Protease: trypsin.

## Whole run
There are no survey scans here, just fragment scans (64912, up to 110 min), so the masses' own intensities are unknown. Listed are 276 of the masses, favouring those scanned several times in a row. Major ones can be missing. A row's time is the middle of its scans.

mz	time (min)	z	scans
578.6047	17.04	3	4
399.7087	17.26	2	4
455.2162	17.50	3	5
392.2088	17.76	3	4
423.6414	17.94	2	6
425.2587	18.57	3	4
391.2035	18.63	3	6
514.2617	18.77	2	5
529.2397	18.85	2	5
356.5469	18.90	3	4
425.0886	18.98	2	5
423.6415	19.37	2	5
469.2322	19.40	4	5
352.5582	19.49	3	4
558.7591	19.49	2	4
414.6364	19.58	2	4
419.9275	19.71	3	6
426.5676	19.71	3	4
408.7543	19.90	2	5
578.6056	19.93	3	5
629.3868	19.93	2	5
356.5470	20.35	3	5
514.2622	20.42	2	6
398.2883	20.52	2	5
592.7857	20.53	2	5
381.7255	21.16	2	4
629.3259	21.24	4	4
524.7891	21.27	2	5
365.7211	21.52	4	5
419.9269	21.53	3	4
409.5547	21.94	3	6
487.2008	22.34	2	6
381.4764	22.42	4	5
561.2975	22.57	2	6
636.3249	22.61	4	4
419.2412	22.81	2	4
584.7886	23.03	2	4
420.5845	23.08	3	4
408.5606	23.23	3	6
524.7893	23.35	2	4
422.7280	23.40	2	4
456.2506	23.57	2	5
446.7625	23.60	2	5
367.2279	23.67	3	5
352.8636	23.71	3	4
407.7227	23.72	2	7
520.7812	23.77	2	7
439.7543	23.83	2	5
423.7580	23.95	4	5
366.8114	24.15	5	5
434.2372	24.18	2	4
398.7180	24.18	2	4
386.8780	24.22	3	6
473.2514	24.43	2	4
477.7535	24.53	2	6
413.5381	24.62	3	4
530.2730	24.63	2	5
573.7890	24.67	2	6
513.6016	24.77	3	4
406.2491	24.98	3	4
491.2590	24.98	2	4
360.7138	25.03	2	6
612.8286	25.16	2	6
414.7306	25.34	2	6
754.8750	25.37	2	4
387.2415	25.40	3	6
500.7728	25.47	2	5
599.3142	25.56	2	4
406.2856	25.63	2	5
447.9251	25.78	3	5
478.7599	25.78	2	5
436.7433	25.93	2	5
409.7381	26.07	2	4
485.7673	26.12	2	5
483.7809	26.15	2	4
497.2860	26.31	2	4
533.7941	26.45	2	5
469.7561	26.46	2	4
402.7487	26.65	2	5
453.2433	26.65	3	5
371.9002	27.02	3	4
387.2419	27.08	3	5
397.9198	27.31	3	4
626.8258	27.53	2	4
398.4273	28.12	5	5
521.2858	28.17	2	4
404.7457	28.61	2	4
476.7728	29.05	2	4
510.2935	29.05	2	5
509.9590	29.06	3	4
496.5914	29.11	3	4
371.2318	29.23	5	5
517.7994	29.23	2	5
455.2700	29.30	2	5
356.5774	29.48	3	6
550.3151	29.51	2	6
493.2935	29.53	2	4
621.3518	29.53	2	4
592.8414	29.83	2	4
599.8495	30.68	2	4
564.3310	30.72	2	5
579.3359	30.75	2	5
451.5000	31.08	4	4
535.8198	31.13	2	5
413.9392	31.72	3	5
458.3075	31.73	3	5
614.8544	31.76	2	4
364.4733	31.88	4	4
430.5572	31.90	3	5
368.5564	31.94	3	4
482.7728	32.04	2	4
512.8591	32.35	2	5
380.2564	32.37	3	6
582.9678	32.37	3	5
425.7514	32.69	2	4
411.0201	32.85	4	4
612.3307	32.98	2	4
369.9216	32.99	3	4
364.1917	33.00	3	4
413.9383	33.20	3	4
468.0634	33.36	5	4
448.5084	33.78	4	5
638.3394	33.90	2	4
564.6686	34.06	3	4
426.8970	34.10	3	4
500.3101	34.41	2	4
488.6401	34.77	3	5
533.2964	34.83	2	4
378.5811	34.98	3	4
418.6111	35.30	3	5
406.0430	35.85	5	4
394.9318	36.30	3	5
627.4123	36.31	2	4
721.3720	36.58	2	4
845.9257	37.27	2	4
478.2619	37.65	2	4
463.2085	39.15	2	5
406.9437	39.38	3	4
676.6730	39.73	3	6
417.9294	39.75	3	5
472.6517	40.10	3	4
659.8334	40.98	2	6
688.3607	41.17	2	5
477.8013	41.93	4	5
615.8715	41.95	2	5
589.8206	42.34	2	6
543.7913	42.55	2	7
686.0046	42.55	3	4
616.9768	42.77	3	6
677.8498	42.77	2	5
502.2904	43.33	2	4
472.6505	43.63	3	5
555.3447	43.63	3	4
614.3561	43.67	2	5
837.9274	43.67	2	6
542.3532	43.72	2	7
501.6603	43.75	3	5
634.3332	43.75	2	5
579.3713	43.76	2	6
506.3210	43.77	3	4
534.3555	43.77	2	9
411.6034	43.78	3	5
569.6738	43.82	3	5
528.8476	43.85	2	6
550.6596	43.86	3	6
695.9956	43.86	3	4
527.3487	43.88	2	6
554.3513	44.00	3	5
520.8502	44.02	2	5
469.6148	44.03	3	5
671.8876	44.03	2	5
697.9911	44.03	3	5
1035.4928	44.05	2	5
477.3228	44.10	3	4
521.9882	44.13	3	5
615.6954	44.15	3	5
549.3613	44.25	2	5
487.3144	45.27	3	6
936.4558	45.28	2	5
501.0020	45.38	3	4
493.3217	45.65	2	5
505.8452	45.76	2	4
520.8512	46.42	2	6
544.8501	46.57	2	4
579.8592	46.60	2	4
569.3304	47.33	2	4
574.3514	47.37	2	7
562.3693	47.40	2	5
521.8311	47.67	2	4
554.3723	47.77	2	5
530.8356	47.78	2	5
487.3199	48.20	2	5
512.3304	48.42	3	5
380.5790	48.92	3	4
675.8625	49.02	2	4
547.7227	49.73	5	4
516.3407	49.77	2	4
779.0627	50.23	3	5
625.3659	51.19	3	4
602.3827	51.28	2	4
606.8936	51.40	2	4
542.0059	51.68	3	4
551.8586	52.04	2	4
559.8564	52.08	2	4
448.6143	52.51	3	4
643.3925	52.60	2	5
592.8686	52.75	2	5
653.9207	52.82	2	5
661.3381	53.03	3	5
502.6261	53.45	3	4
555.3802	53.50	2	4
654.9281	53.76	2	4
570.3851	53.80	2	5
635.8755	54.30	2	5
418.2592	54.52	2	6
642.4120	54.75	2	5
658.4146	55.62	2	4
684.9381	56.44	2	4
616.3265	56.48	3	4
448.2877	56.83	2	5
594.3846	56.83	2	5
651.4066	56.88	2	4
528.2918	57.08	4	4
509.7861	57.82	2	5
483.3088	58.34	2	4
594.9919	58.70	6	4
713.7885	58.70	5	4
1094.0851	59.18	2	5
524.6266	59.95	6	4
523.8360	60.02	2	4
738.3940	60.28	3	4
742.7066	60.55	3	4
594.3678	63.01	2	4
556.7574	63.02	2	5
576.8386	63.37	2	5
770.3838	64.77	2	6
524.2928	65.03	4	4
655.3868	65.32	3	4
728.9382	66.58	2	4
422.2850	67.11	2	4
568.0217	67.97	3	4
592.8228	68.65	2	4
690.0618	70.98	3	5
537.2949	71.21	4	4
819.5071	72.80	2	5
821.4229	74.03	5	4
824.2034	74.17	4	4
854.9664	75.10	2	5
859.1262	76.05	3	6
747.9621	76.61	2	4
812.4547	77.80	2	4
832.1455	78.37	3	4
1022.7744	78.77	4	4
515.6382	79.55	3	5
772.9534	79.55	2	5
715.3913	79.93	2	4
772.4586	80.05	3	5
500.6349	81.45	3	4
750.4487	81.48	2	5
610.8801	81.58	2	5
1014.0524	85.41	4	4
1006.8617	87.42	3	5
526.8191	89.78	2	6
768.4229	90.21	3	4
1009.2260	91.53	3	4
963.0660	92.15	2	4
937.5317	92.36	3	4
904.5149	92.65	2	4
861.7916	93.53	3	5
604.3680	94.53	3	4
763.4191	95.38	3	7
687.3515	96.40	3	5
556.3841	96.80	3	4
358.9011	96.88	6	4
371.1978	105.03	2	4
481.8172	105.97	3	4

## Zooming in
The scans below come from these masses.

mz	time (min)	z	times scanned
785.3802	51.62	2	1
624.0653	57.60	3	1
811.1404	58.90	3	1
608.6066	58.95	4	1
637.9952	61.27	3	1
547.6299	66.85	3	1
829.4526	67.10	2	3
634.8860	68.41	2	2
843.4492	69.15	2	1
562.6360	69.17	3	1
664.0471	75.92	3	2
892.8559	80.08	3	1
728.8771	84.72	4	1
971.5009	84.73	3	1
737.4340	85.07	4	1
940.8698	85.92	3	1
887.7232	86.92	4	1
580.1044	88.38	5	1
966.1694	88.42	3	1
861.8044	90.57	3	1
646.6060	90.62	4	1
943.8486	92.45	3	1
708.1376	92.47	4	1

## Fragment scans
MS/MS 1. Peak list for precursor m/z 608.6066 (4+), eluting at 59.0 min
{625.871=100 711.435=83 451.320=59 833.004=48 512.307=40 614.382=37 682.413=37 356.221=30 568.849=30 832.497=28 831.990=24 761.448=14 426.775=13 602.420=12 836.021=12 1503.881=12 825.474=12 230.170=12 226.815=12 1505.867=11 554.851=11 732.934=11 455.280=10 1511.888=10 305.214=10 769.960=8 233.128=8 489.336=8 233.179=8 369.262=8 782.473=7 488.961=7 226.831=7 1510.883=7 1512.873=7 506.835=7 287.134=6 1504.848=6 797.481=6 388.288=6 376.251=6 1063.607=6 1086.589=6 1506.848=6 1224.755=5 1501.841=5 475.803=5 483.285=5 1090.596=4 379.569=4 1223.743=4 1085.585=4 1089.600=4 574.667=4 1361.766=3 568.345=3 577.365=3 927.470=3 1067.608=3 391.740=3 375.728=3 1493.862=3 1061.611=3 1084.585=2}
Peak labels: 451.320 [y1 +K(tmtpro)]; 614.382 [y2 +Y]; 711.435 [y3 +P]; 356.221 [y3²⁺]; 782.473 [y4 +A]; 391.740 [y4²⁺]; 369.262 [b1²⁺ +(tmtpro)-K(tmtpro)]; 426.775 [b2²⁺ +D]; 512.307 [b4²⁺ +GN]; 568.849 [b5²⁺ +L]; 625.871 [b6²⁺ +N]; 682.413 [b7²⁺ +L]; 732.934 [b8²⁺ +T]; 761.448 [b9²⁺ +G]; 825.474 [b10²⁺ +Q]; 1503.881 [b9-H2O]; 1504.848 [b9-NH3]; 287.134 [int TGQ]; 305.214 [whole tag]
Leading candidate: (tmtpro)-K(tmtpro)DGNLNLTGQAPYK(tmtpro)
Match probability: 0.99
Other possibilities: nothing close

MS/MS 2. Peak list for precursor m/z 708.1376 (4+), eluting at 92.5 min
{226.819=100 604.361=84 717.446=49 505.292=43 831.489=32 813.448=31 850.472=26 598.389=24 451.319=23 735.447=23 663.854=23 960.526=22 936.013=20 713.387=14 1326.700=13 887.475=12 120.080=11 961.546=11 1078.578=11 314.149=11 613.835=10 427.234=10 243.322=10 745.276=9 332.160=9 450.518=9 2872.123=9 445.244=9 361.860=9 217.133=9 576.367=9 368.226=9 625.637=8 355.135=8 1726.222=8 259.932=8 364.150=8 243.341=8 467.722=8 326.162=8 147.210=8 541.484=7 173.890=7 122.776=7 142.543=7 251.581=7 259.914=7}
Peak labels: 451.319 [y1 +K(tmtpro)]; 598.389 [y2 +F]; 735.447 [y3 +H]; 368.226 [y3²⁺]; 850.472 [y4 +D]; 1078.578 [y6 +DI]; 1326.700 [y8 +TF]; 663.854 [y8²⁺]; 713.387 [y9²⁺ +V]; 813.448 [y11²⁺ +SL]; 505.292 [b2 +(tmtpro)-AE]; 604.361 [b3 +V]; 717.446 [b4 +L]; 831.489 [b5 +N]; 960.526 [b6 +E]; 576.367 [a3]; 314.149 [int PFS-H2O]; 332.160 [int PFS]; 364.150 [int TFD]; 445.244 [int PFSL]; 120.080 [Imm-F]
Leading candidate: (tmtpro)-AEVLNEPFSLVTFDIDHFK(tmtpro)
Match probability: 0.99
Other possibilities: nothing close

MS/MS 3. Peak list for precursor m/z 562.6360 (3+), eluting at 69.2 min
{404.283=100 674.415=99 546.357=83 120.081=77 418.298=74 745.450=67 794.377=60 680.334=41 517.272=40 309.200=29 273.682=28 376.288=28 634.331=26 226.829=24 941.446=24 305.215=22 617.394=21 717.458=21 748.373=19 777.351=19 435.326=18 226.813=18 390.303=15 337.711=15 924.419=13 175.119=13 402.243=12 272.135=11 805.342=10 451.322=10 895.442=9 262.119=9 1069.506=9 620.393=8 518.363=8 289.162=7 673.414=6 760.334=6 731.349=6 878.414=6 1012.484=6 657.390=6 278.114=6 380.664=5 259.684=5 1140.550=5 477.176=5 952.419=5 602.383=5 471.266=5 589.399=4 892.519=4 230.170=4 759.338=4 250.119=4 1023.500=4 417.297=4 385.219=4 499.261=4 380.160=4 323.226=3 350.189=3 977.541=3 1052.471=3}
Peak labels: 175.119 [y1 +R]; 289.162 [y2 +N]; 402.243 [y3 +L]; 517.272 [y4 +S(fo)]; 680.334 [y5 +Y]; 794.377 [y6 +N]; 941.446 [y7 +F]; 1012.484 [y8 +A]; 1069.506 [y9 +G]; 1140.550 [y10 +A]; 418.298 [b1 +(tmtpro)-L]; 546.357 [b2 +Q]; 617.394 [b3 +A]; 674.415 [b4 +G]; 745.450 [b5 +A]; 892.519 [b6 +F]; 272.135 [y2-NH3]; 385.219 [y3-NH3]; 499.261 [y4-H2O]; 777.351 [y6-NH3]; 924.419 [y7-NH3]; 1052.471 [y9-NH3]; 657.390 [b4-NH3]; 390.303 [a1]; 518.363 [a2]; 589.399 [a3]; 717.458 [a5]; 250.119 [int NY-CO]; 262.119 [int FN]; 278.114 [int NY]; 120.081 [Imm-F]; 305.215 [whole tag]
Leading candidate: (tmtpro)-LQAGAFNYS(fo)LNR
Match probability: 0.90
Other possibilities: nothing close

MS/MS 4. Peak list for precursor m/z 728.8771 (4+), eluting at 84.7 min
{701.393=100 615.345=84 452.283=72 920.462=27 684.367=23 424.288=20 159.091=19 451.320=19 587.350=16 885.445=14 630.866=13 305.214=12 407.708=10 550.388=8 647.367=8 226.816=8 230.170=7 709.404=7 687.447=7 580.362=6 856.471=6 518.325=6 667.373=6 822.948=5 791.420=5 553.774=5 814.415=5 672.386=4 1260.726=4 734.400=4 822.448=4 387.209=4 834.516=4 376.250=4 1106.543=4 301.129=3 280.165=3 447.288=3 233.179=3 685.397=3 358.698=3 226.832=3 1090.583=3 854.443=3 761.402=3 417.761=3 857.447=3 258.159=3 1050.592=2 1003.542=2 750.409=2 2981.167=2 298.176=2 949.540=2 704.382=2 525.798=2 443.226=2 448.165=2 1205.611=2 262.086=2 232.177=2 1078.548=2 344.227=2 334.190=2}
Peak labels: 451.320 [y1 +K(tmtpro)]; 550.388 [y2 +V]; 687.447 [y3 +H]; 344.227 [y3²⁺]; 834.516 [y4 +F]; 417.761 [y4²⁺]; 949.540 [y5 +D]; 1050.592 [y6 +T]; 525.798 [y6²⁺]; 1260.726 [y8 +PL]; 630.866 [y8²⁺]; 704.382 [y9²⁺ +M(ox)]; 761.402 [y10²⁺ +N]; 854.443 [y11²⁺ +W]; 376.250 [b1 +(tmtpro)-A]; 447.288 [b2 +A]; 518.325 [b3 +A]; 647.367 [b4 +E]; 734.400 [b5 +S]; 791.420 [b6 +G]; 920.462 [b7 +E]; 1106.543 [b8 +W]; 1205.611 [b9 +V]; 672.386 [y9-CH4SO²⁺]; 822.448 [y11-CH4SO²⁺]; 1078.548 [a8]; 448.165 [int WNM(ox)]; 159.091 [Imm-W]; 305.214 [whole tag]; 822.948 [y11-CH4SO²⁺ isotope]
Leading candidate: (tmtpro)-AAAESGEWVWNM(ox)PLTDFHVK(tmtpro)
Match probability: 0.99
Other possibilities: nothing close
Further peaks fit a co-eluting peptide: (tmtpro)-FSQM(ox)APISFFEEK(tmtpro) (3+), giving 580.362 [y2]; 667.373 [b3]; 709.404 [y3]; 856.471 [y4]; 885.445 [b5]; 1003.542 [y5]

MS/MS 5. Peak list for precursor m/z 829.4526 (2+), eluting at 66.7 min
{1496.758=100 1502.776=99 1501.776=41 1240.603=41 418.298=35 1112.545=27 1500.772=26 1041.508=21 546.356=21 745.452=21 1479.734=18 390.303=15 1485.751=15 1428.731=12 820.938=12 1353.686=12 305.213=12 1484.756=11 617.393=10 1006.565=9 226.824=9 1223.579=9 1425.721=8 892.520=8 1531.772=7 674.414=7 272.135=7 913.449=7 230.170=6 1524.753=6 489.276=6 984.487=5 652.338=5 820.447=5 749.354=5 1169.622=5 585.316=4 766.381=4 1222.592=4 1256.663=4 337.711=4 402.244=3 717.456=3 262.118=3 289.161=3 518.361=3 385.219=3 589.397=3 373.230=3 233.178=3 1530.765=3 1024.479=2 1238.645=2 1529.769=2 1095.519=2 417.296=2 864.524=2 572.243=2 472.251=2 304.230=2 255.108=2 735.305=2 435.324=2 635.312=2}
Relative to scan 3, this peptide measures about 28.00 Da lighter. Shared peaks include scan 3's b1, b2, b3, b4, b5, b6, y2 and y3. Shifted by that mass: scan 3's y4 to 489.276, y5 to 652.338, y6 to 766.381, y7 to 913.449, y8 to 984.487.
Peak labels: 289.161 [y2 +NR]; 402.244 [y3 +L]; 489.276 [y4 +S]; 652.338 [y5 +Y]; 766.381 [y6 +N]; 913.449 [y7 +F]; 984.487 [y8 +A]; 1041.508 [y9 +G]; 1112.545 [y10 +A]; 1240.603 [y11 +Q]; 418.298 [b1 +(tmtpro)-L]; 546.356 [b2 +Q]; 617.393 [b3 +A]; 674.414 [b4 +G]; 745.452 [b5 +A]; 892.520 [b6 +F]; 1006.565 [b7 +N]; 1169.622 [b8 +Y]; 1256.663 [b9 +S]; 272.135 [y2-NH3]; 385.219 [y3-NH3]; 472.251 [y4-NH3]; 635.312 [y5-NH3]; 749.354 [y6-NH3]; 1024.479 [y9-NH3]; 1095.519 [y10-NH3]; 1222.592 [y11-H2O]; 1223.579 [y11-NH3]; 1238.645 [b9-H2O]; 390.303 [a1]; 518.361 [a2]; 589.397 [a3]; 717.456 [a5]; 864.524 [a6]; 820.447 [prec-H2O²⁺]; 820.938 [prec-NH3²⁺]; 262.118 [int FN]; 305.213 [whole tag]
Leading candidate: (tmtpro)-LQAGAFNYSLNR
Match probability: 0.99
Other possibilities: nothing close

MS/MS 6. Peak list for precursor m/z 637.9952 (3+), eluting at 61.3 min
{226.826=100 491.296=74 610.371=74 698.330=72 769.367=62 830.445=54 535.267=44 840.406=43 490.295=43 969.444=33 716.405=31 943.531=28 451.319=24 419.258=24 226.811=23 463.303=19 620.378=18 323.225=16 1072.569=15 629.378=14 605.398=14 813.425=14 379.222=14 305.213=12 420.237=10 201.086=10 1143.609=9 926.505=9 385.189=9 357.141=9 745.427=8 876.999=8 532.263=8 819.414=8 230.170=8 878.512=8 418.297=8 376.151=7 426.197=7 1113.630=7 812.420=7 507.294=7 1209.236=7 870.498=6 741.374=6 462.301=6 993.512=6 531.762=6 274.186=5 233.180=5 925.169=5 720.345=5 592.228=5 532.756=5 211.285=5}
Peak labels: 274.186 [y2 +VR]; 629.378 [y5 +NQL]; 716.405 [y6 +S]; 830.445 [y7 +N]; 943.531 [y8 +L]; 1072.569 [y9 +E]; 420.237 [b1 +(tmtpro)-D]; 840.406 [b5]; 969.444 [b6 +E]; 813.425 [y7-NH3]; 926.505 [y8-NH3]; 305.213 [whole tag]
Leading candidate: (tmtpro)-DSFADELNSNQLVR
Match probability: 0.70
Other possibilities: (tmtpro)-DSFDAELNSNQLVR (0.30)
These differ by one swap of neighbours.

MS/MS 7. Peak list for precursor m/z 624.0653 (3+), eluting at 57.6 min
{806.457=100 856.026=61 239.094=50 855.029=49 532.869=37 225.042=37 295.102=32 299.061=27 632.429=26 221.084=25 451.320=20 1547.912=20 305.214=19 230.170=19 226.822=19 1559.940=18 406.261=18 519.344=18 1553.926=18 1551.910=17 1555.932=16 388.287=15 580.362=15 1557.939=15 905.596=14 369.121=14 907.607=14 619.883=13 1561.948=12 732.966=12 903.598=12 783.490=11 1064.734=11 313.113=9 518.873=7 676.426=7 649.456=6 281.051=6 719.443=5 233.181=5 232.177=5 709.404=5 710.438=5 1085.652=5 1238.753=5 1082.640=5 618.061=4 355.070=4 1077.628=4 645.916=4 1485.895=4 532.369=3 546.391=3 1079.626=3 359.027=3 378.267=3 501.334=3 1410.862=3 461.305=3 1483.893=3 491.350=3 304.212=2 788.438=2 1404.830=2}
Peak labels: 451.320 [y1 +K(tmtpro)]; 580.362 [y2 +E]; 709.404 [y3 +E]; 806.457 [y4 +P]; 1238.753 [y5 +K(tmtpro)]; 619.883 [y5²⁺]; 676.426 [y6²⁺ +L]; 732.966 [y7²⁺ +L]; 406.261 [b1 +(tmtpro)-T]; 519.344 [b2 +L]; 632.429 [b3 +L]; 1064.734 [b4 +K(tmtpro)]; 532.869 [b4²⁺]; 645.916 [b6²⁺ +PE]; 710.438 [b7²⁺ +E]; 501.334 [b2-H2O]; 378.267 [a1]; 491.350 [a2]; 618.061 [prec-H2O³⁺]; 305.214 [whole tag]
Leading candidate: (tmtpro)-TLLK(tmtpro)PEEK(tmtpro)
Match probability: 0.99
Other possibilities: nothing close

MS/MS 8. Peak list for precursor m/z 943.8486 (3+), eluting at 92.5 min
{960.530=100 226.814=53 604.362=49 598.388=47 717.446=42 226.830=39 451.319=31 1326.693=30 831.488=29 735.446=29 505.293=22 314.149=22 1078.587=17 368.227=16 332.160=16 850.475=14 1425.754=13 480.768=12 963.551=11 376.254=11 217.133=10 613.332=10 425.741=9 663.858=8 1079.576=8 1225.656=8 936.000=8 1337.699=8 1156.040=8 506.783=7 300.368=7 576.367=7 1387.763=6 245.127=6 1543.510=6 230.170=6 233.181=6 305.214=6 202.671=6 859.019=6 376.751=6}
The same neutral mass as scan 2, in a different charge state and at about the same time. Shared peaks include scan 2's y1, y2, y3, y3²⁺, y4, y6, y8 and y8²⁺.
Peak labels: 451.319 [y1 +K(tmtpro)]; 598.388 [y2 +F]; 735.446 [y3 +H]; 368.227 [y3²⁺]; 850.475 [y4 +D]; 425.741 [y4²⁺]; 963.551 [y5 +I]; 1078.587 [y6 +D]; 1225.656 [y7 +F]; 613.332 [y7²⁺]; 1326.693 [y8 +T]; 663.858 [y8²⁺]; 1425.754 [y9 +V]; 376.254 [b1 +(tmtpro)-A]; 505.293 [b2 +E]; 604.362 [b3 +V]; 717.446 [b4 +L]; 831.488 [b5 +N]; 960.530 [b6 +E]; 576.367 [a3]; 217.133 [int PF-CO]; 245.127 [int PF]; 314.149 [int PFS-H2O]; 332.160 [int PFS]; 305.214 [whole tag]
Leading candidate: (tmtpro)-AEVLNEPFSLVTFDIDHFK(tmtpro)
Match probability: 0.99
Other possibilities: nothing close

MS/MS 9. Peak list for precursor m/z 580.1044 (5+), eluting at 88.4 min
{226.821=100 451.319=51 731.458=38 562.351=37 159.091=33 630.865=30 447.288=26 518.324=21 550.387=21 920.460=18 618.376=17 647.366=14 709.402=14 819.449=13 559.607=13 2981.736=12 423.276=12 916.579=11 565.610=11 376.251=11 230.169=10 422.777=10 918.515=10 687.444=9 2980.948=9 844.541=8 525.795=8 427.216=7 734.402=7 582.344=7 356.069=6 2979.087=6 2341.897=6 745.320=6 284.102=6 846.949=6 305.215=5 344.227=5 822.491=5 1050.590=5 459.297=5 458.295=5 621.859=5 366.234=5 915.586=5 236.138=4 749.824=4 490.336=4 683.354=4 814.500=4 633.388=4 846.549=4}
Relative to scan 4, this peptide measures about 15.99 Da lighter. The peaks in common include that scan's b7, y1, y2, y3, y3²⁺, y6, y6²⁺ and y8²⁺.
Peak labels: 451.319 [y1 +K(tmtpro)]; 550.387 [y2 +V]; 687.444 [y3 +H]; 344.227 [y3²⁺]; 1050.590 [y6 +TDF]; 525.795 [y6²⁺]; 582.344 [y7²⁺ +L]; 630.865 [y8²⁺ +P]; 376.251 [b1 +(tmtpro)-A]; 447.288 [b2 +A]; 518.324 [b3 +A]; 647.366 [b4 +E]; 734.402 [b5 +S]; 920.460 [b7 +GE]; 621.859 [y8-H2O²⁺]; 490.336 [a3]; 427.216 [int PLTD]; 159.091 [Imm-W]; 305.215 [whole tag]
Leading candidate: (tmtpro)-AAAESGEWVWNMPLTDFHVK(tmtpro)
Match probability: 0.99
Other possibilities: nothing close

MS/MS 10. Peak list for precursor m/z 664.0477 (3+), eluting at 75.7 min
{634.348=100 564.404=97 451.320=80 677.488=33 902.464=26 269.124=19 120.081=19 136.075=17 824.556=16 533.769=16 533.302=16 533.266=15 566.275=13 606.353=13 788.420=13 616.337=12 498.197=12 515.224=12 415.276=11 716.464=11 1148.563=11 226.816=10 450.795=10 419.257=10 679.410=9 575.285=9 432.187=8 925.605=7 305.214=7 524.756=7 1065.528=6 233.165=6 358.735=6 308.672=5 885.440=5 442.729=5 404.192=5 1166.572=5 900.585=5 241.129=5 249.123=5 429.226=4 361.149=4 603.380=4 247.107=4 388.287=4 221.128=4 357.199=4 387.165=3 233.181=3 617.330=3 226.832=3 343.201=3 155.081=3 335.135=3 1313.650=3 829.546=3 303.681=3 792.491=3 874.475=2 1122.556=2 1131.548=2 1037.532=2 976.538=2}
Peak labels: 451.320 [y1 +K(tmtpro)]; 564.404 [y2 +L]; 677.488 [y3 +I]; 824.556 [y4 +F]; 925.605 [y5 +T]; 419.257 [b1 +(tmtpro)-N]; 533.302 [b2 +N]; 634.348 [b3 +T]; 788.420 [b5 +PG]; 902.464 [b6 +N]; 1065.528 [b7 +Y]; 1166.572 [b8 +T]; 1313.650 [b9 +F]; 616.337 [b3-H2O]; 885.440 [b6-NH3]; 1148.563 [b8-H2O]; 606.353 [a3]; 874.475 [a6]; 1037.532 [a7]; 155.081 [int PG]; 221.128 [int TF-CO]; 249.123 [int TF]; 269.124 [int PGN]; 335.135 [int GNY]; 432.187 [int PGNY]; 120.081 [Imm-F]; 136.075 [Imm-Y]; 305.214 [whole tag]
Leading candidate: (tmtpro)-NNTPGNYTFILK(tmtpro)
Match probability: 0.99
Other possibilities: nothing close

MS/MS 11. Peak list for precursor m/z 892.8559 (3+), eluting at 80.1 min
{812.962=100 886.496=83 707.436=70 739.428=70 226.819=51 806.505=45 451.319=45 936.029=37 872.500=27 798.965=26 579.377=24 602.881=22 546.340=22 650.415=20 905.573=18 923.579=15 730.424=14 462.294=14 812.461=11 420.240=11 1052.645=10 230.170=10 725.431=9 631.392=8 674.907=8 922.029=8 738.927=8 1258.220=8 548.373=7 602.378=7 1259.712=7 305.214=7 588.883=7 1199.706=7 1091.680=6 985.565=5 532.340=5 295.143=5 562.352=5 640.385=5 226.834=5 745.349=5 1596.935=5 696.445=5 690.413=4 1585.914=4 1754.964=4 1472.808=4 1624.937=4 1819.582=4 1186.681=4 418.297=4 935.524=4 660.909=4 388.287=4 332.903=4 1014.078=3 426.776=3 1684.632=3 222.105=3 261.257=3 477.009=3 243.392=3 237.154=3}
Peak labels: 451.319 [y1 +K(tmtpro)]; 579.377 [y2 +Q]; 650.415 [y3 +A]; 707.436 [y4 +G]; 806.505 [y5 +V]; 905.573 [y6 +V]; 1052.645 [y7 +F]; 1199.706 [y8 +F]; 1472.808 [y11 +GSE]; 420.240 [b1 +(tmtpro)-D]; 426.776 [b2²⁺ +K(tmtpro)]; 923.579 [b3 +A]; 462.294 [b3²⁺]; 546.340 [b5²⁺ +PA]; 602.881 [b6²⁺ +L]; 631.392 [b7²⁺ +G]; 674.907 [b8²⁺ +S]; 739.428 [b9²⁺ +E]; 812.962 [b10²⁺ +F]; 886.496 [b11²⁺ +F]; 936.029 [b12²⁺ +V]; 985.565 [b13²⁺ +V]; 1014.078 [b14²⁺ +G]; 562.352 [y2-NH3]; 690.413 [y4-NH3]; 730.424 [b9-H2O²⁺]; 1754.964 [b11-NH3]; 295.143 [int FF]; 305.214 [whole tag]
Leading candidate: (tmtpro)-DK(tmtpro)APALGSEFFVVGAQK(tmtpro)
Match probability: 0.99
Other possibilities: nothing close

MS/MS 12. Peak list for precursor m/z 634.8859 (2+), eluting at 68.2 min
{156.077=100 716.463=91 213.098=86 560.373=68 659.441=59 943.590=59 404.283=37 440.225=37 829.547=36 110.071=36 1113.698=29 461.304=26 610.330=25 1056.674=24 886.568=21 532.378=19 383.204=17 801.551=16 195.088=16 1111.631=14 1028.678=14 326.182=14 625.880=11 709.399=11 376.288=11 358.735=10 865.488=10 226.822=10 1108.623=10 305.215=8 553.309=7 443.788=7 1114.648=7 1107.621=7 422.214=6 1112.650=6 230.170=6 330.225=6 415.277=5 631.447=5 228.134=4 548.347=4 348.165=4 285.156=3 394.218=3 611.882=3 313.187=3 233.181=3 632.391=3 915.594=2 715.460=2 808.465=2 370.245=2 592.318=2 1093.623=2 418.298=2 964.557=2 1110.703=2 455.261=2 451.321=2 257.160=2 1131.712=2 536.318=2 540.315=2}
Peak labels: 156.077 [y1 +H]; 213.098 [y2 +G]; 326.182 [y3 +L]; 383.204 [y4 +G]; 440.225 [y5 +G]; 553.309 [y6 +I]; 610.330 [y7 +G]; 709.399 [y8 +V]; 808.465 [y9 +V]; 865.488 [y10 +G]; 404.283 [b1 +(tmtpro)-V]; 461.304 [b2 +G]; 560.373 [b3 +V]; 659.441 [b4 +V]; 716.463 [b5 +G]; 829.547 [b6 +I]; 886.568 [b7 +G]; 943.590 [b8 +G]; 1056.674 [b9 +L]; 1113.698 [b10 +G]; 195.088 [y2-H2O]; 376.288 [a1]; 532.378 [a3]; 631.447 [a4]; 801.551 [a6]; 915.594 [a8]; 1028.678 [a9]; 625.880 [prec-H2O²⁺]; 228.134 [int GIG]; 285.156 [int GIGG]; 313.187 [int GVVG]; 110.071 [Imm-H]; 305.215 [whole tag]
Leading candidate: (tmtpro)-VGVVGIGGLGH
Match probability: 0.99
Other possibilities: nothing close

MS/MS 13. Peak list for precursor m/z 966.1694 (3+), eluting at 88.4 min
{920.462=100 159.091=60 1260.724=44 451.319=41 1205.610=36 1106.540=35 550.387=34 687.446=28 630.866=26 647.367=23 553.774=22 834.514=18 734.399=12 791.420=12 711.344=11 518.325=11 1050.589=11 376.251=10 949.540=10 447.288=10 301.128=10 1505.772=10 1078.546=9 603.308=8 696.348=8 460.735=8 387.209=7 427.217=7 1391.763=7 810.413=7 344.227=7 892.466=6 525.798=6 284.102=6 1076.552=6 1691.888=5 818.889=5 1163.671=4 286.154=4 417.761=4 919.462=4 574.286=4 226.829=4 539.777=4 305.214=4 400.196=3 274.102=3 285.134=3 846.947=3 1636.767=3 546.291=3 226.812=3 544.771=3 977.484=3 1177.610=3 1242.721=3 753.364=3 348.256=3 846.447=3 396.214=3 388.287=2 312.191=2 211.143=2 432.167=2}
The same neutral mass as scan 9, in a different charge state and at about the same time. Shared peaks include scan 9's b7, y1, y2, y3, y3²⁺, y6, y6²⁺ and y8²⁺.
Peak labels: 451.319 [y1 +K(tmtpro)]; 550.387 [y2 +V]; 687.446 [y3 +H]; 344.227 [y3²⁺]; 834.514 [y4 +F]; 417.761 [y4²⁺]; 949.540 [y5 +D]; 1050.589 [y6 +T]; 525.798 [y6²⁺]; 1163.671 [y7 +L]; 1260.724 [y8 +P]; 630.866 [y8²⁺]; 1391.763 [y9 +M]; 1691.888 [y11 +WN]; 846.447 [y11²⁺]; 376.251 [b1 +(tmtpro)-A]; 447.288 [b2 +A]; 518.325 [b3 +A]; 647.367 [b4 +E]; 734.399 [b5 +S]; 791.420 [b6 +G]; 920.462 [b7 +E]; 1106.540 [b8 +W]; 1205.610 [b9 +V]; 1636.767 [b12 +WNM]; 1242.721 [y8-H2O]; 348.256 [a1]; 892.466 [a7]; 1078.546 [a8]; 1177.610 [a9]; 211.143 [int PL]; 274.102 [int ESG]; 285.134 [int FH]; 286.154 [int WV]; 301.128 [int WN]; 312.191 [int PLT]; 400.196 [int VWN]; 427.217 [int PLTD]; 432.167 [int WNM]; 574.286 [int PLTDF]; 711.344 [int PLTDFH]; 159.091 [Imm-W]; 305.214 [whole tag]; 846.947 [y11²⁺ isotope]
Leading candidate: (tmtpro)-AAAESGEWVWNMPLTDFHVK(tmtpro)
Match probability: 0.99
Other possibilities: nothing close

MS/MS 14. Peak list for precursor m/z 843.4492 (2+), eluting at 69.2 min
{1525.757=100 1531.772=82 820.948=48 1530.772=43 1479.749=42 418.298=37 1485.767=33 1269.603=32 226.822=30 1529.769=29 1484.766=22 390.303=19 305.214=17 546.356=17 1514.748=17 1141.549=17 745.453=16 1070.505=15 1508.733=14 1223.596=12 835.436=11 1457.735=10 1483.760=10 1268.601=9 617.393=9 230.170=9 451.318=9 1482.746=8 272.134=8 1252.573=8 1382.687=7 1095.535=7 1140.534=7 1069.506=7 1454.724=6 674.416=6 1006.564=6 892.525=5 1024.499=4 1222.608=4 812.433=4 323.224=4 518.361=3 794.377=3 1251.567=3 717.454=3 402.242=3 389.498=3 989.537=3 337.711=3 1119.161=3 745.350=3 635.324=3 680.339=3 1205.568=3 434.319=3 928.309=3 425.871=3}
The same neutral mass as scan 3, at another charge and at about the same time. The peaks in common include scan 3's b4, b5, b6, y3, y5, y6, y9 and y10.
Peak labels: 402.242 [y3 +LNR]; 680.339 [y5 +YS(fo)]; 794.377 [y6 +N]; 1069.506 [y9 +GAF]; 1140.534 [y10 +A]; 1268.601 [y11 +Q]; 418.298 [b1 +(tmtpro)-L]; 546.356 [b2 +Q]; 617.393 [b3 +A]; 674.416 [b4 +G]; 745.453 [b5 +A]; 892.525 [b6 +F]; 1006.564 [b7 +N]; 272.134 [y2-NH3]; 1251.567 [y11-NH3]; 989.537 [b7-NH3]; 390.303 [a1]; 518.361 [a2]; 717.454 [a5]; 305.214 [whole tag]
Leading candidate: (tmtpro)-LQAGAFNYS(fo)LNR
Match probability: 0.85
Other possibilities: nothing close

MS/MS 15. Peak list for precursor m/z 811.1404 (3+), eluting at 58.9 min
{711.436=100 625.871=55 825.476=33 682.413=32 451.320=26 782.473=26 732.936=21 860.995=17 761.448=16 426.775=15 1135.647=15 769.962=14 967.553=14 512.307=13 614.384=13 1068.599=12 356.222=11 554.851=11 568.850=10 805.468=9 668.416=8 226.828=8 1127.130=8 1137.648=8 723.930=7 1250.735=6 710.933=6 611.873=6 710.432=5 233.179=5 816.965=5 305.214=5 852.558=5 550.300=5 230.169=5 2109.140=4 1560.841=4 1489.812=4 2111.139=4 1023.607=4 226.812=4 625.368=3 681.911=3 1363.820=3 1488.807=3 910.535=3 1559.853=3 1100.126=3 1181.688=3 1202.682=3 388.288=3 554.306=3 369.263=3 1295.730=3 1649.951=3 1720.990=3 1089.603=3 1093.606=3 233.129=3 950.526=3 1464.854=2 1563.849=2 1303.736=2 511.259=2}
The same neutral mass as scan 1, at another charge and at about the same time. Shared peaks include that scan's b8²⁺, b9²⁺, b10²⁺, y1, y2, y3, y3²⁺ and y4.
Peak labels: 451.320 [y1 +K(tmtpro)]; 614.384 [y2 +Y]; 711.436 [y3 +P]; 356.222 [y3²⁺]; 782.473 [y4 +A]; 910.535 [y5 +Q]; 967.553 [y6 +G]; 1068.599 [y7 +T]; 1181.688 [y8 +L]; 1295.730 [y9 +N]; 369.263 [b1²⁺ +(tmtpro)-K(tmtpro)]; 426.775 [b2²⁺ +D]; 1023.607 [b4 +GN]; 512.307 [b4²⁺]; 568.850 [b5²⁺ +L]; 1250.735 [b6 +N]; 625.871 [b6²⁺]; 1363.820 [b7 +L]; 682.413 [b7²⁺]; 1464.854 [b8 +T]; 732.936 [b8²⁺]; 761.448 [b9²⁺ +G]; 1649.951 [b10 +Q]; 825.476 [b10²⁺]; 1720.990 [b11 +A]; 860.995 [b11²⁺]; 950.526 [y6-NH3]; 723.930 [b8-H2O²⁺]; 816.965 [b10-NH3²⁺]; 805.468 [prec-NH3³⁺]; 305.214 [whole tag]
Leading candidate: (tmtpro)-K(tmtpro)DGNLNLTGQAPYK(tmtpro)
Match probability: 0.99
Other possibilities: nothing close

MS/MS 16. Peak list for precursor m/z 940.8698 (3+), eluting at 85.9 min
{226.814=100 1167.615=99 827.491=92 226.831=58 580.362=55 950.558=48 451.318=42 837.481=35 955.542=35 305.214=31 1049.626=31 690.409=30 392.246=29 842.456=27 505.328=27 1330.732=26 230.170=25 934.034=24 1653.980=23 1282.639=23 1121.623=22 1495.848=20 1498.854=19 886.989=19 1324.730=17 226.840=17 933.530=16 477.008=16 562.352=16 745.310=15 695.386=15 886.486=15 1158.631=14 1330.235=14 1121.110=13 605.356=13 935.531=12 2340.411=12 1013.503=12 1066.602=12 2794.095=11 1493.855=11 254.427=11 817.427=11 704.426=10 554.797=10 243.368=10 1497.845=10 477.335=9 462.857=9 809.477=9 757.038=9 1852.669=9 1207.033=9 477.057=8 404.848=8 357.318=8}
Peak labels: 451.318 [y1 +K(tmtpro)]; 580.362 [y2 +E]; 695.386 [y3 +D]; 842.456 [y4 +F]; 955.542 [y5 +I]; 1167.615 [y7 +PD]; 1282.639 [y8 +D]; 886.486 [y10²⁺ +GK(tmtpro)]; 1158.631 [y15²⁺]; 392.246 [b1 +(tmtpro)-S]; 505.328 [b2 +I]; 562.352 [b3 +G]; 690.409 [b4 +Q]; 837.481 [b5 +F]; 950.558 [b6 +L]; 1049.626 [b7 +V]; 1653.980 [b10 +GK(tmtpro)D]; 827.491 [b10²⁺]; 933.530 [b12²⁺ +PD]; 1121.110 [b15²⁺ +IFD]; 1121.623 [y14-NH3²⁺]; 477.335 [a2]; 809.477 [a5]; 605.356 [int GK(tmtpro)D]; 704.426 [int VGK(tmtpro)D]; 305.214 [whole tag]; 886.989 [y10²⁺ isotope]; 934.034 [b12²⁺ isotope]
Leading candidate: (tmtpro)-SIGQFLVGK(tmtpro)DPDIFDEK(tmtpro)
Match probability: 0.99
Other possibilities: nothing close

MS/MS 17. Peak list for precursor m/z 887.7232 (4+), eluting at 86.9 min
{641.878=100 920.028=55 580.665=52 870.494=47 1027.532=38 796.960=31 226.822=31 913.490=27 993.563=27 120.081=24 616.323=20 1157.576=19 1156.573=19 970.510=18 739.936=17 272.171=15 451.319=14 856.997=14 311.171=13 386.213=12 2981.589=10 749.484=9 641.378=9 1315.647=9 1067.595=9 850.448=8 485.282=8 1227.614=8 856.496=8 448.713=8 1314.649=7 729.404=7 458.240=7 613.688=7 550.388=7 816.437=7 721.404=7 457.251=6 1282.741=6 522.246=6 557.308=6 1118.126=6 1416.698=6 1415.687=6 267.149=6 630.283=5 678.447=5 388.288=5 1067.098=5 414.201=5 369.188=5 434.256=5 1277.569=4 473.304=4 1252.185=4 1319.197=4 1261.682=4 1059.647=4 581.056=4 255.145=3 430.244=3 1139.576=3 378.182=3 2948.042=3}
Peak labels: 272.171 [y2 +PR]; 386.213 [y3 +N]; 485.282 [y4 +V]; 616.323 [y5 +M]; 729.404 [y6 +L]; 816.437 [y7 +S]; 913.490 [y8 +P]; 457.251 [y8²⁺]; 970.510 [y9 +G]; 1027.532 [y10 +G]; 1156.573 [y11 +E]; 1227.614 [y12 +A]; 1314.649 [y13 +S]; 1415.687 [y14 +T]; 434.256 [b1 +(tmtpro)-E]; 721.404 [b4 +TSV]; 850.448 [b5 +E]; 1282.741 [b6 +K(tmtpro)]; 641.878 [b6²⁺]; 739.936 [b8²⁺ +PV]; 796.960 [b9²⁺ +N]; 870.494 [b10²⁺ +F]; 920.028 [b11²⁺ +V]; 993.563 [b12²⁺ +F]; 1067.098 [b13²⁺ +F]; 255.145 [y2-NH3]; 369.188 [y3-NH3]; 311.171 [int PVN]; 458.240 [int PVNF]; 557.308 [int PVNFV]; 120.081 [Imm-F]; 1067.595 [b13²⁺ isotope]; 1157.576 [y11 isotope]; 1315.647 [y13 isotope]; 1416.698 [y14 isotope]
Leading candidate: (tmtpro)-ETSVEK(tmtpro)PVNFVFFTSAEGGPSLMVNPR
Match probability: 0.99
Other possibilities: nothing close

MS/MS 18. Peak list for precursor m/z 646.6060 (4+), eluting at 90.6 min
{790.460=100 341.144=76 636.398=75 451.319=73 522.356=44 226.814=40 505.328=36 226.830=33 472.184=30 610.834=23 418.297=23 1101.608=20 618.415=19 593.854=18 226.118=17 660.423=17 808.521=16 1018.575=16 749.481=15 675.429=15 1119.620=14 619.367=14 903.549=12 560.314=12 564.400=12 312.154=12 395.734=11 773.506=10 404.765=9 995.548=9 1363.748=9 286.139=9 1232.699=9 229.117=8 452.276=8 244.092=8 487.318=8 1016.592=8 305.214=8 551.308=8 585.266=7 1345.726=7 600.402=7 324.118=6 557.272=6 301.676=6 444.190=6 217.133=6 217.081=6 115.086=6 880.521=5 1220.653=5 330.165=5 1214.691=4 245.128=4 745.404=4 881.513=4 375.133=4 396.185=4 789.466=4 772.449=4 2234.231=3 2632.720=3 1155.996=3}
Peak labels: 451.319 [y1 +K(tmtpro)]; 522.356 [y2 +A]; 636.398 [y3 +N]; 749.481 [y4 +I]; 880.521 [y5 +M]; 995.548 [y6 +D]; 1220.653 [y8 +PQ]; 610.834 [y8²⁺]; 418.297 [b1 +(tmtpro)-L]; 505.328 [b2 +S]; 618.415 [b3 +L]; 675.429 [b4 +G]; 790.460 [b5 +D]; 903.549 [b6 +L]; 1018.575 [b7 +D]; 1119.620 [b8 +T]; 1232.699 [b9 +L]; 1363.748 [b10 +M]; 619.367 [y3-NH3]; 487.318 [b2-H2O]; 600.402 [b3-H2O]; 772.449 [b5-H2O]; 1101.608 [b8-H2O]; 1214.691 [b9-H2O]; 1345.726 [b10-H2O]; 217.081 [int DT]; 226.118 [int PQ]; 229.117 [int DL]; 244.092 [int QD]; 286.139 [int LGD]; 312.154 [int LDT-H2O]; 330.165 [int LDT]; 341.144 [int PQD]; 375.133 [int QDM]; 472.184 [int MPQD]; 585.266 [int PQDMI]; 305.214 [whole tag]
Leading candidate: (tmtpro)-LSLGDLDTLMPQDMINAK(tmtpro)
Match probability: 0.99
Other possibilities: nothing close

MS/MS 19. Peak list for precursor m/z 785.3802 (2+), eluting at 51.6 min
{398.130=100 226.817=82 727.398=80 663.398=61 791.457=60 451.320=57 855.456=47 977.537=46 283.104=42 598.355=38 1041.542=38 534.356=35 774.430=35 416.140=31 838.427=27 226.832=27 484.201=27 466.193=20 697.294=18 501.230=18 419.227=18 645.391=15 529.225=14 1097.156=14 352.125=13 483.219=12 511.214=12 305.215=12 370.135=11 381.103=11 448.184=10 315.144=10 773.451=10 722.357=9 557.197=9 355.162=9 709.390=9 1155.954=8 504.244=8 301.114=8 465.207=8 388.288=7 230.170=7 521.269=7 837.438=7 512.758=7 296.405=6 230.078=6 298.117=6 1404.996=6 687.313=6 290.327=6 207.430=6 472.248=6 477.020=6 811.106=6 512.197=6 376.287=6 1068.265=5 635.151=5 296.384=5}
Peak labels: none made
Leading candidate: no confident match

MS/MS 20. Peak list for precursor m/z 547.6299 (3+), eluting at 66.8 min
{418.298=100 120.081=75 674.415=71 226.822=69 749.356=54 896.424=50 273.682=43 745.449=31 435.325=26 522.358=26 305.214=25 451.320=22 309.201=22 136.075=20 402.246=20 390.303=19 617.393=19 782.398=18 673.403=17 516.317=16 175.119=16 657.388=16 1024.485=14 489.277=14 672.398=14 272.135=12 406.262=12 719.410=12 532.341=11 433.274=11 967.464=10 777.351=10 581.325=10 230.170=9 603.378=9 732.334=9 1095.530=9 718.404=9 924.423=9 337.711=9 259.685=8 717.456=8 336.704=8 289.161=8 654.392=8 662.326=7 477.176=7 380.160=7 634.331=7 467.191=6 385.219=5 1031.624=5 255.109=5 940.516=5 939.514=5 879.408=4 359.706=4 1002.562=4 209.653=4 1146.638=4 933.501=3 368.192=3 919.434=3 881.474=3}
Compared with scan 5, this peptide measures about 17.02 Da lighter. The peaks in common include that scan's b1, b3, b4, b5, y2, y3 and y4. Shifted by that mass: that scan's y6 to 749.356, y7 to 896.424, y8 to 967.464, y9 to 1024.485, y10 to 1095.530.
Peak labels: 175.119 [y1 +R]; 289.161 [y2 +N]; 402.246 [y3 +L]; 489.277 [y4 +S]; 749.356 [y6 +N(-nh3)Y]; 896.424 [y7 +F]; 967.464 [y8 +A]; 1024.485 [y9 +G]; 1095.530 [y10 +A]; 418.298 [b1 +(tmtpro)-L]; 617.393 [b3 +QA]; 674.415 [b4 +G]; 745.449 [b5 +A]; 272.135 [y2-NH3]; 385.219 [y3-NH3]; 634.331 [y5-H2O]; 732.334 [y6-NH3]; 657.388 [b4-NH3]; 390.303 [a1]; 717.456 [a5]; 120.081 [Imm-F]; 136.075 [Imm-Y]; 305.214 [whole tag]
Leading candidate: (tmtpro)-LQAGAFN(-nh3)YSLNR
Match probability: 0.75
Other possibilities: nothing close

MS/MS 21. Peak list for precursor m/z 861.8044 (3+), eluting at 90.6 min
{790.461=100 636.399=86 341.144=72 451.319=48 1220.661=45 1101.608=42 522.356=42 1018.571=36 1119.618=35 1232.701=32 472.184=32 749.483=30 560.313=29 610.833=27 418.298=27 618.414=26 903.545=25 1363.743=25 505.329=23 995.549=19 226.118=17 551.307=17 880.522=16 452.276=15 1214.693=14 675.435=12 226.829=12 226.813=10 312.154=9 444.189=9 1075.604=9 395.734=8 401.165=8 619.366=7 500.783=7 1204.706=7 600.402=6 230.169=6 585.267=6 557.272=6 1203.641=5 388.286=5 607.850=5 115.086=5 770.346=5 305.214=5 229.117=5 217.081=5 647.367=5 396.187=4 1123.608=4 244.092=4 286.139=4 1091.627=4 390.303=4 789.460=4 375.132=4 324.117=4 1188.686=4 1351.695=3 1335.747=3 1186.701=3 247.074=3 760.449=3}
The same neutral mass as scan 18, in a different charge state and at about the same time. Shared peaks include that scan's y1, y2, y3, y4, y5, y6, y8 and y8²⁺.
Peak labels: 451.319 [y1 +K(tmtpro)]; 522.356 [y2 +A]; 636.399 [y3 +N]; 749.483 [y4 +I]; 880.522 [y5 +M]; 995.549 [y6 +D]; 1123.608 [y7 +Q]; 1220.661 [y8 +P]; 610.833 [y8²⁺]; 1351.695 [y9 +M]; 418.298 [b1 +(tmtpro)-L]; 505.329 [b2 +S]; 618.414 [b3 +L]; 675.435 [b4 +G]; 790.461 [b5 +D]; 903.545 [b6 +L]; 1018.571 [b7 +D]; 1119.618 [b8 +T]; 1232.701 [b9 +L]; 1363.743 [b10 +M]; 1203.641 [y8-NH3]; 600.402 [b3-H2O]; 1101.608 [b8-H2O]; 1214.693 [b9-H2O]; 390.303 [a1]; 1091.627 [a8]; 1204.706 [a9]; 1335.747 [a10]; 217.081 [int DT]; 226.118 [int PQ]; 229.117 [int DL]; 244.092 [int QD]; 247.074 [int DM]; 286.139 [int LGD]; 341.144 [int PQD]; 375.132 [int QDM]; 401.165 [int GDLD]; 472.184 [int MPQD]; 585.267 [int PQDMI]; 305.214 [whole tag]
Leading candidate: (tmtpro)-LSLGDLDTLMPQDMINAK(tmtpro)
Match probability: 0.99
Other possibilities: nothing close

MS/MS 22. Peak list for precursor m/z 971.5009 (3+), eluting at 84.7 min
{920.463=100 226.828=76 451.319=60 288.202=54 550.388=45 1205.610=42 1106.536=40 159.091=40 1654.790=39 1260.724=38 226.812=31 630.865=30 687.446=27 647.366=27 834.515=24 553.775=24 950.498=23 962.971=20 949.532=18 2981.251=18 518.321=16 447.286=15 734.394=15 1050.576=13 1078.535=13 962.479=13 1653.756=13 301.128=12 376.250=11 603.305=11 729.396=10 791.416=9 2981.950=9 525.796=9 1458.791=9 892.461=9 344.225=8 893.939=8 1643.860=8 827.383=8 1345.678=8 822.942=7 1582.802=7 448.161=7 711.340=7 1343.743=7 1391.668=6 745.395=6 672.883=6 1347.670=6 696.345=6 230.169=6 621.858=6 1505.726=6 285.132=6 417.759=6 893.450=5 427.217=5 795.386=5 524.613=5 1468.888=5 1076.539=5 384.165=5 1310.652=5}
The same neutral mass as scan 4, at another charge and at about the same time. Shared peaks include scan 4's y3²⁺, y4, y4²⁺, y5, y6, y6²⁺, y8 and y8²⁺.
Peak labels: 451.319 [y1 +K(tmtpro)]; 550.388 [y2 +V]; 687.446 [y3 +H]; 344.225 [y3²⁺]; 834.515 [y4 +F]; 417.759 [y4²⁺]; 949.532 [y5 +D]; 1050.576 [y6 +T]; 525.796 [y6²⁺]; 1260.724 [y8 +PL]; 630.865 [y8²⁺]; 376.250 [b1 +(tmtpro)-A]; 447.286 [b2 +A]; 518.321 [b3 +A]; 647.366 [b4 +E]; 734.394 [b5 +S]; 791.416 [b6 +G]; 920.463 [b7 +E]; 1106.536 [b8 +W]; 1205.610 [b9 +V]; 1391.668 [b10 +W]; 1505.726 [b11 +N]; 621.858 [y8-H2O²⁺]; 892.461 [a7]; 285.132 [int FH]; 301.128 [int WN]; 427.217 [int PLTD]; 448.161 [int WNM(ox)]; 711.340 [int PLTDFH]; 159.091 [Imm-W]
Leading candidate: (tmtpro)-AAAESGEWVWNM(ox)PLTDFHVK(tmtpro)
Match probability: 0.99
Other possibilities: nothing close

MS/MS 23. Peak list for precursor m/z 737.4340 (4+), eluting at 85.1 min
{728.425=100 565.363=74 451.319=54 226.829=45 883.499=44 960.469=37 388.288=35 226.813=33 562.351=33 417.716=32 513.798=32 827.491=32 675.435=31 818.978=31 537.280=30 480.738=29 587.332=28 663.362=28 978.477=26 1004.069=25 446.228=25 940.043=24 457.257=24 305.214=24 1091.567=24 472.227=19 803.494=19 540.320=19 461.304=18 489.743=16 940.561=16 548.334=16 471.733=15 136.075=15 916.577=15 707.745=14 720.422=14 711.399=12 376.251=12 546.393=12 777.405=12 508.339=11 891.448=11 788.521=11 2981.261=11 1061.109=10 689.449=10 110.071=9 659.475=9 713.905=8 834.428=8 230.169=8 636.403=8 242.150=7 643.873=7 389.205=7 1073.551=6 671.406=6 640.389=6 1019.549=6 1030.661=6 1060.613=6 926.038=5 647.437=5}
Peak labels: 451.319 [y1 +K(tmtpro)]; 565.363 [y2 +N]; 728.425 [y3 +Y]; 827.491 [y4 +V]; 376.251 [b1 +(tmtpro)-A]; 548.334 [b3 +AT]; 663.362 [b4 +D]; 777.405 [b5 +N]; 834.428 [b6 +G]; 891.448 [b7 +G]; 978.477 [b8 +S]; 1091.567 [b9 +L]; 818.978 [b11²⁺ +IK(tmtpro)]; 883.499 [b12²⁺ +E]; 940.043 [b13²⁺ +L]; 1004.069 [b14²⁺ +Q]; 1060.613 [b15²⁺ +L]; 711.399 [y3-NH3]; 960.469 [b8-H2O]; 1073.551 [b9-H2O]; 242.150 [int LQ]; 546.393 [int IK(tmtpro)]; 562.351 [int K(tmtpro)E]; 659.475 [int LIK(tmtpro)]; 675.435 [int IK(tmtpro)E]; 788.521 [int LIK(tmtpro)E]; 803.494 [int K(tmtpro)ELQ]; 136.075 [Imm-Y]; 305.214 [whole tag]; 1061.109 [b15²⁺ isotope]
Leading candidate: (tmtpro)-AATDNGGSLIK(tmtpro)ELQLVYNK(tmtpro)
Match probability: 0.99
Other possibilities: nothing close

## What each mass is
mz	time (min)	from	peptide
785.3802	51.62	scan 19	unassigned
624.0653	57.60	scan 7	(tmtpro)-TLLK(tmtpro)PEEK(tmtpro)
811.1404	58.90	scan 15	(tmtpro)-K(tmtpro)DGNLNLTGQAPYK(tmtpro)
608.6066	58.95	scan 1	(tmtpro)-K(tmtpro)DGNLNLTGQAPYK(tmtpro)
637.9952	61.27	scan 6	(tmtpro)-DSFADELNSNQLVR (uncertain)
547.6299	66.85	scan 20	(tmtpro)-LQAGAFN(-nh3)YSLNR (uncertain)
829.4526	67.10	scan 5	(tmtpro)-LQAGAFNYSLNR
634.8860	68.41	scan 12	(tmtpro)-VGVVGIGGLGH
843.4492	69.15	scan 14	(tmtpro)-LQAGAFNYS(fo)LNR
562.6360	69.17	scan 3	(tmtpro)-LQAGAFNYS(fo)LNR
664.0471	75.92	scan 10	(tmtpro)-NNTPGNYTFILK(tmtpro)
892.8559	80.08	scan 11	(tmtpro)-DK(tmtpro)APALGSEFFVVGAQK(tmtpro)
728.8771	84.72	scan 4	(tmtpro)-AAAESGEWVWNM(ox)PLTDFHVK(tmtpro)
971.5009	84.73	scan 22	(tmtpro)-AAAESGEWVWNM(ox)PLTDFHVK(tmtpro)
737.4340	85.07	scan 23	(tmtpro)-AATDNGGSLIK(tmtpro)ELQLVYNK(tmtpro)
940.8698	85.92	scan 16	(tmtpro)-SIGQFLVGK(tmtpro)DPDIFDEK(tmtpro)
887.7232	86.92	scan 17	(tmtpro)-ETSVEK(tmtpro)PVNFVFFTSAEGGPSLMVNPR
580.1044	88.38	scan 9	(tmtpro)-AAAESGEWVWNMPLTDFHVK(tmtpro)
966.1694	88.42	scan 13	(tmtpro)-AAAESGEWVWNMPLTDFHVK(tmtpro)
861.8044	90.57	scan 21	(tmtpro)-LSLGDLDTLMPQDMINAK(tmtpro)
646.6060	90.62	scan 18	(tmtpro)-LSLGDLDTLMPQDMINAK(tmtpro)
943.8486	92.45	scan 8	(tmtpro)-AEVLNEPFSLVTFDIDHFK(tmtpro)
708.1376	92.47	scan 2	(tmtpro)-AEVLNEPFSLVTFDIDHFK(tmtpro)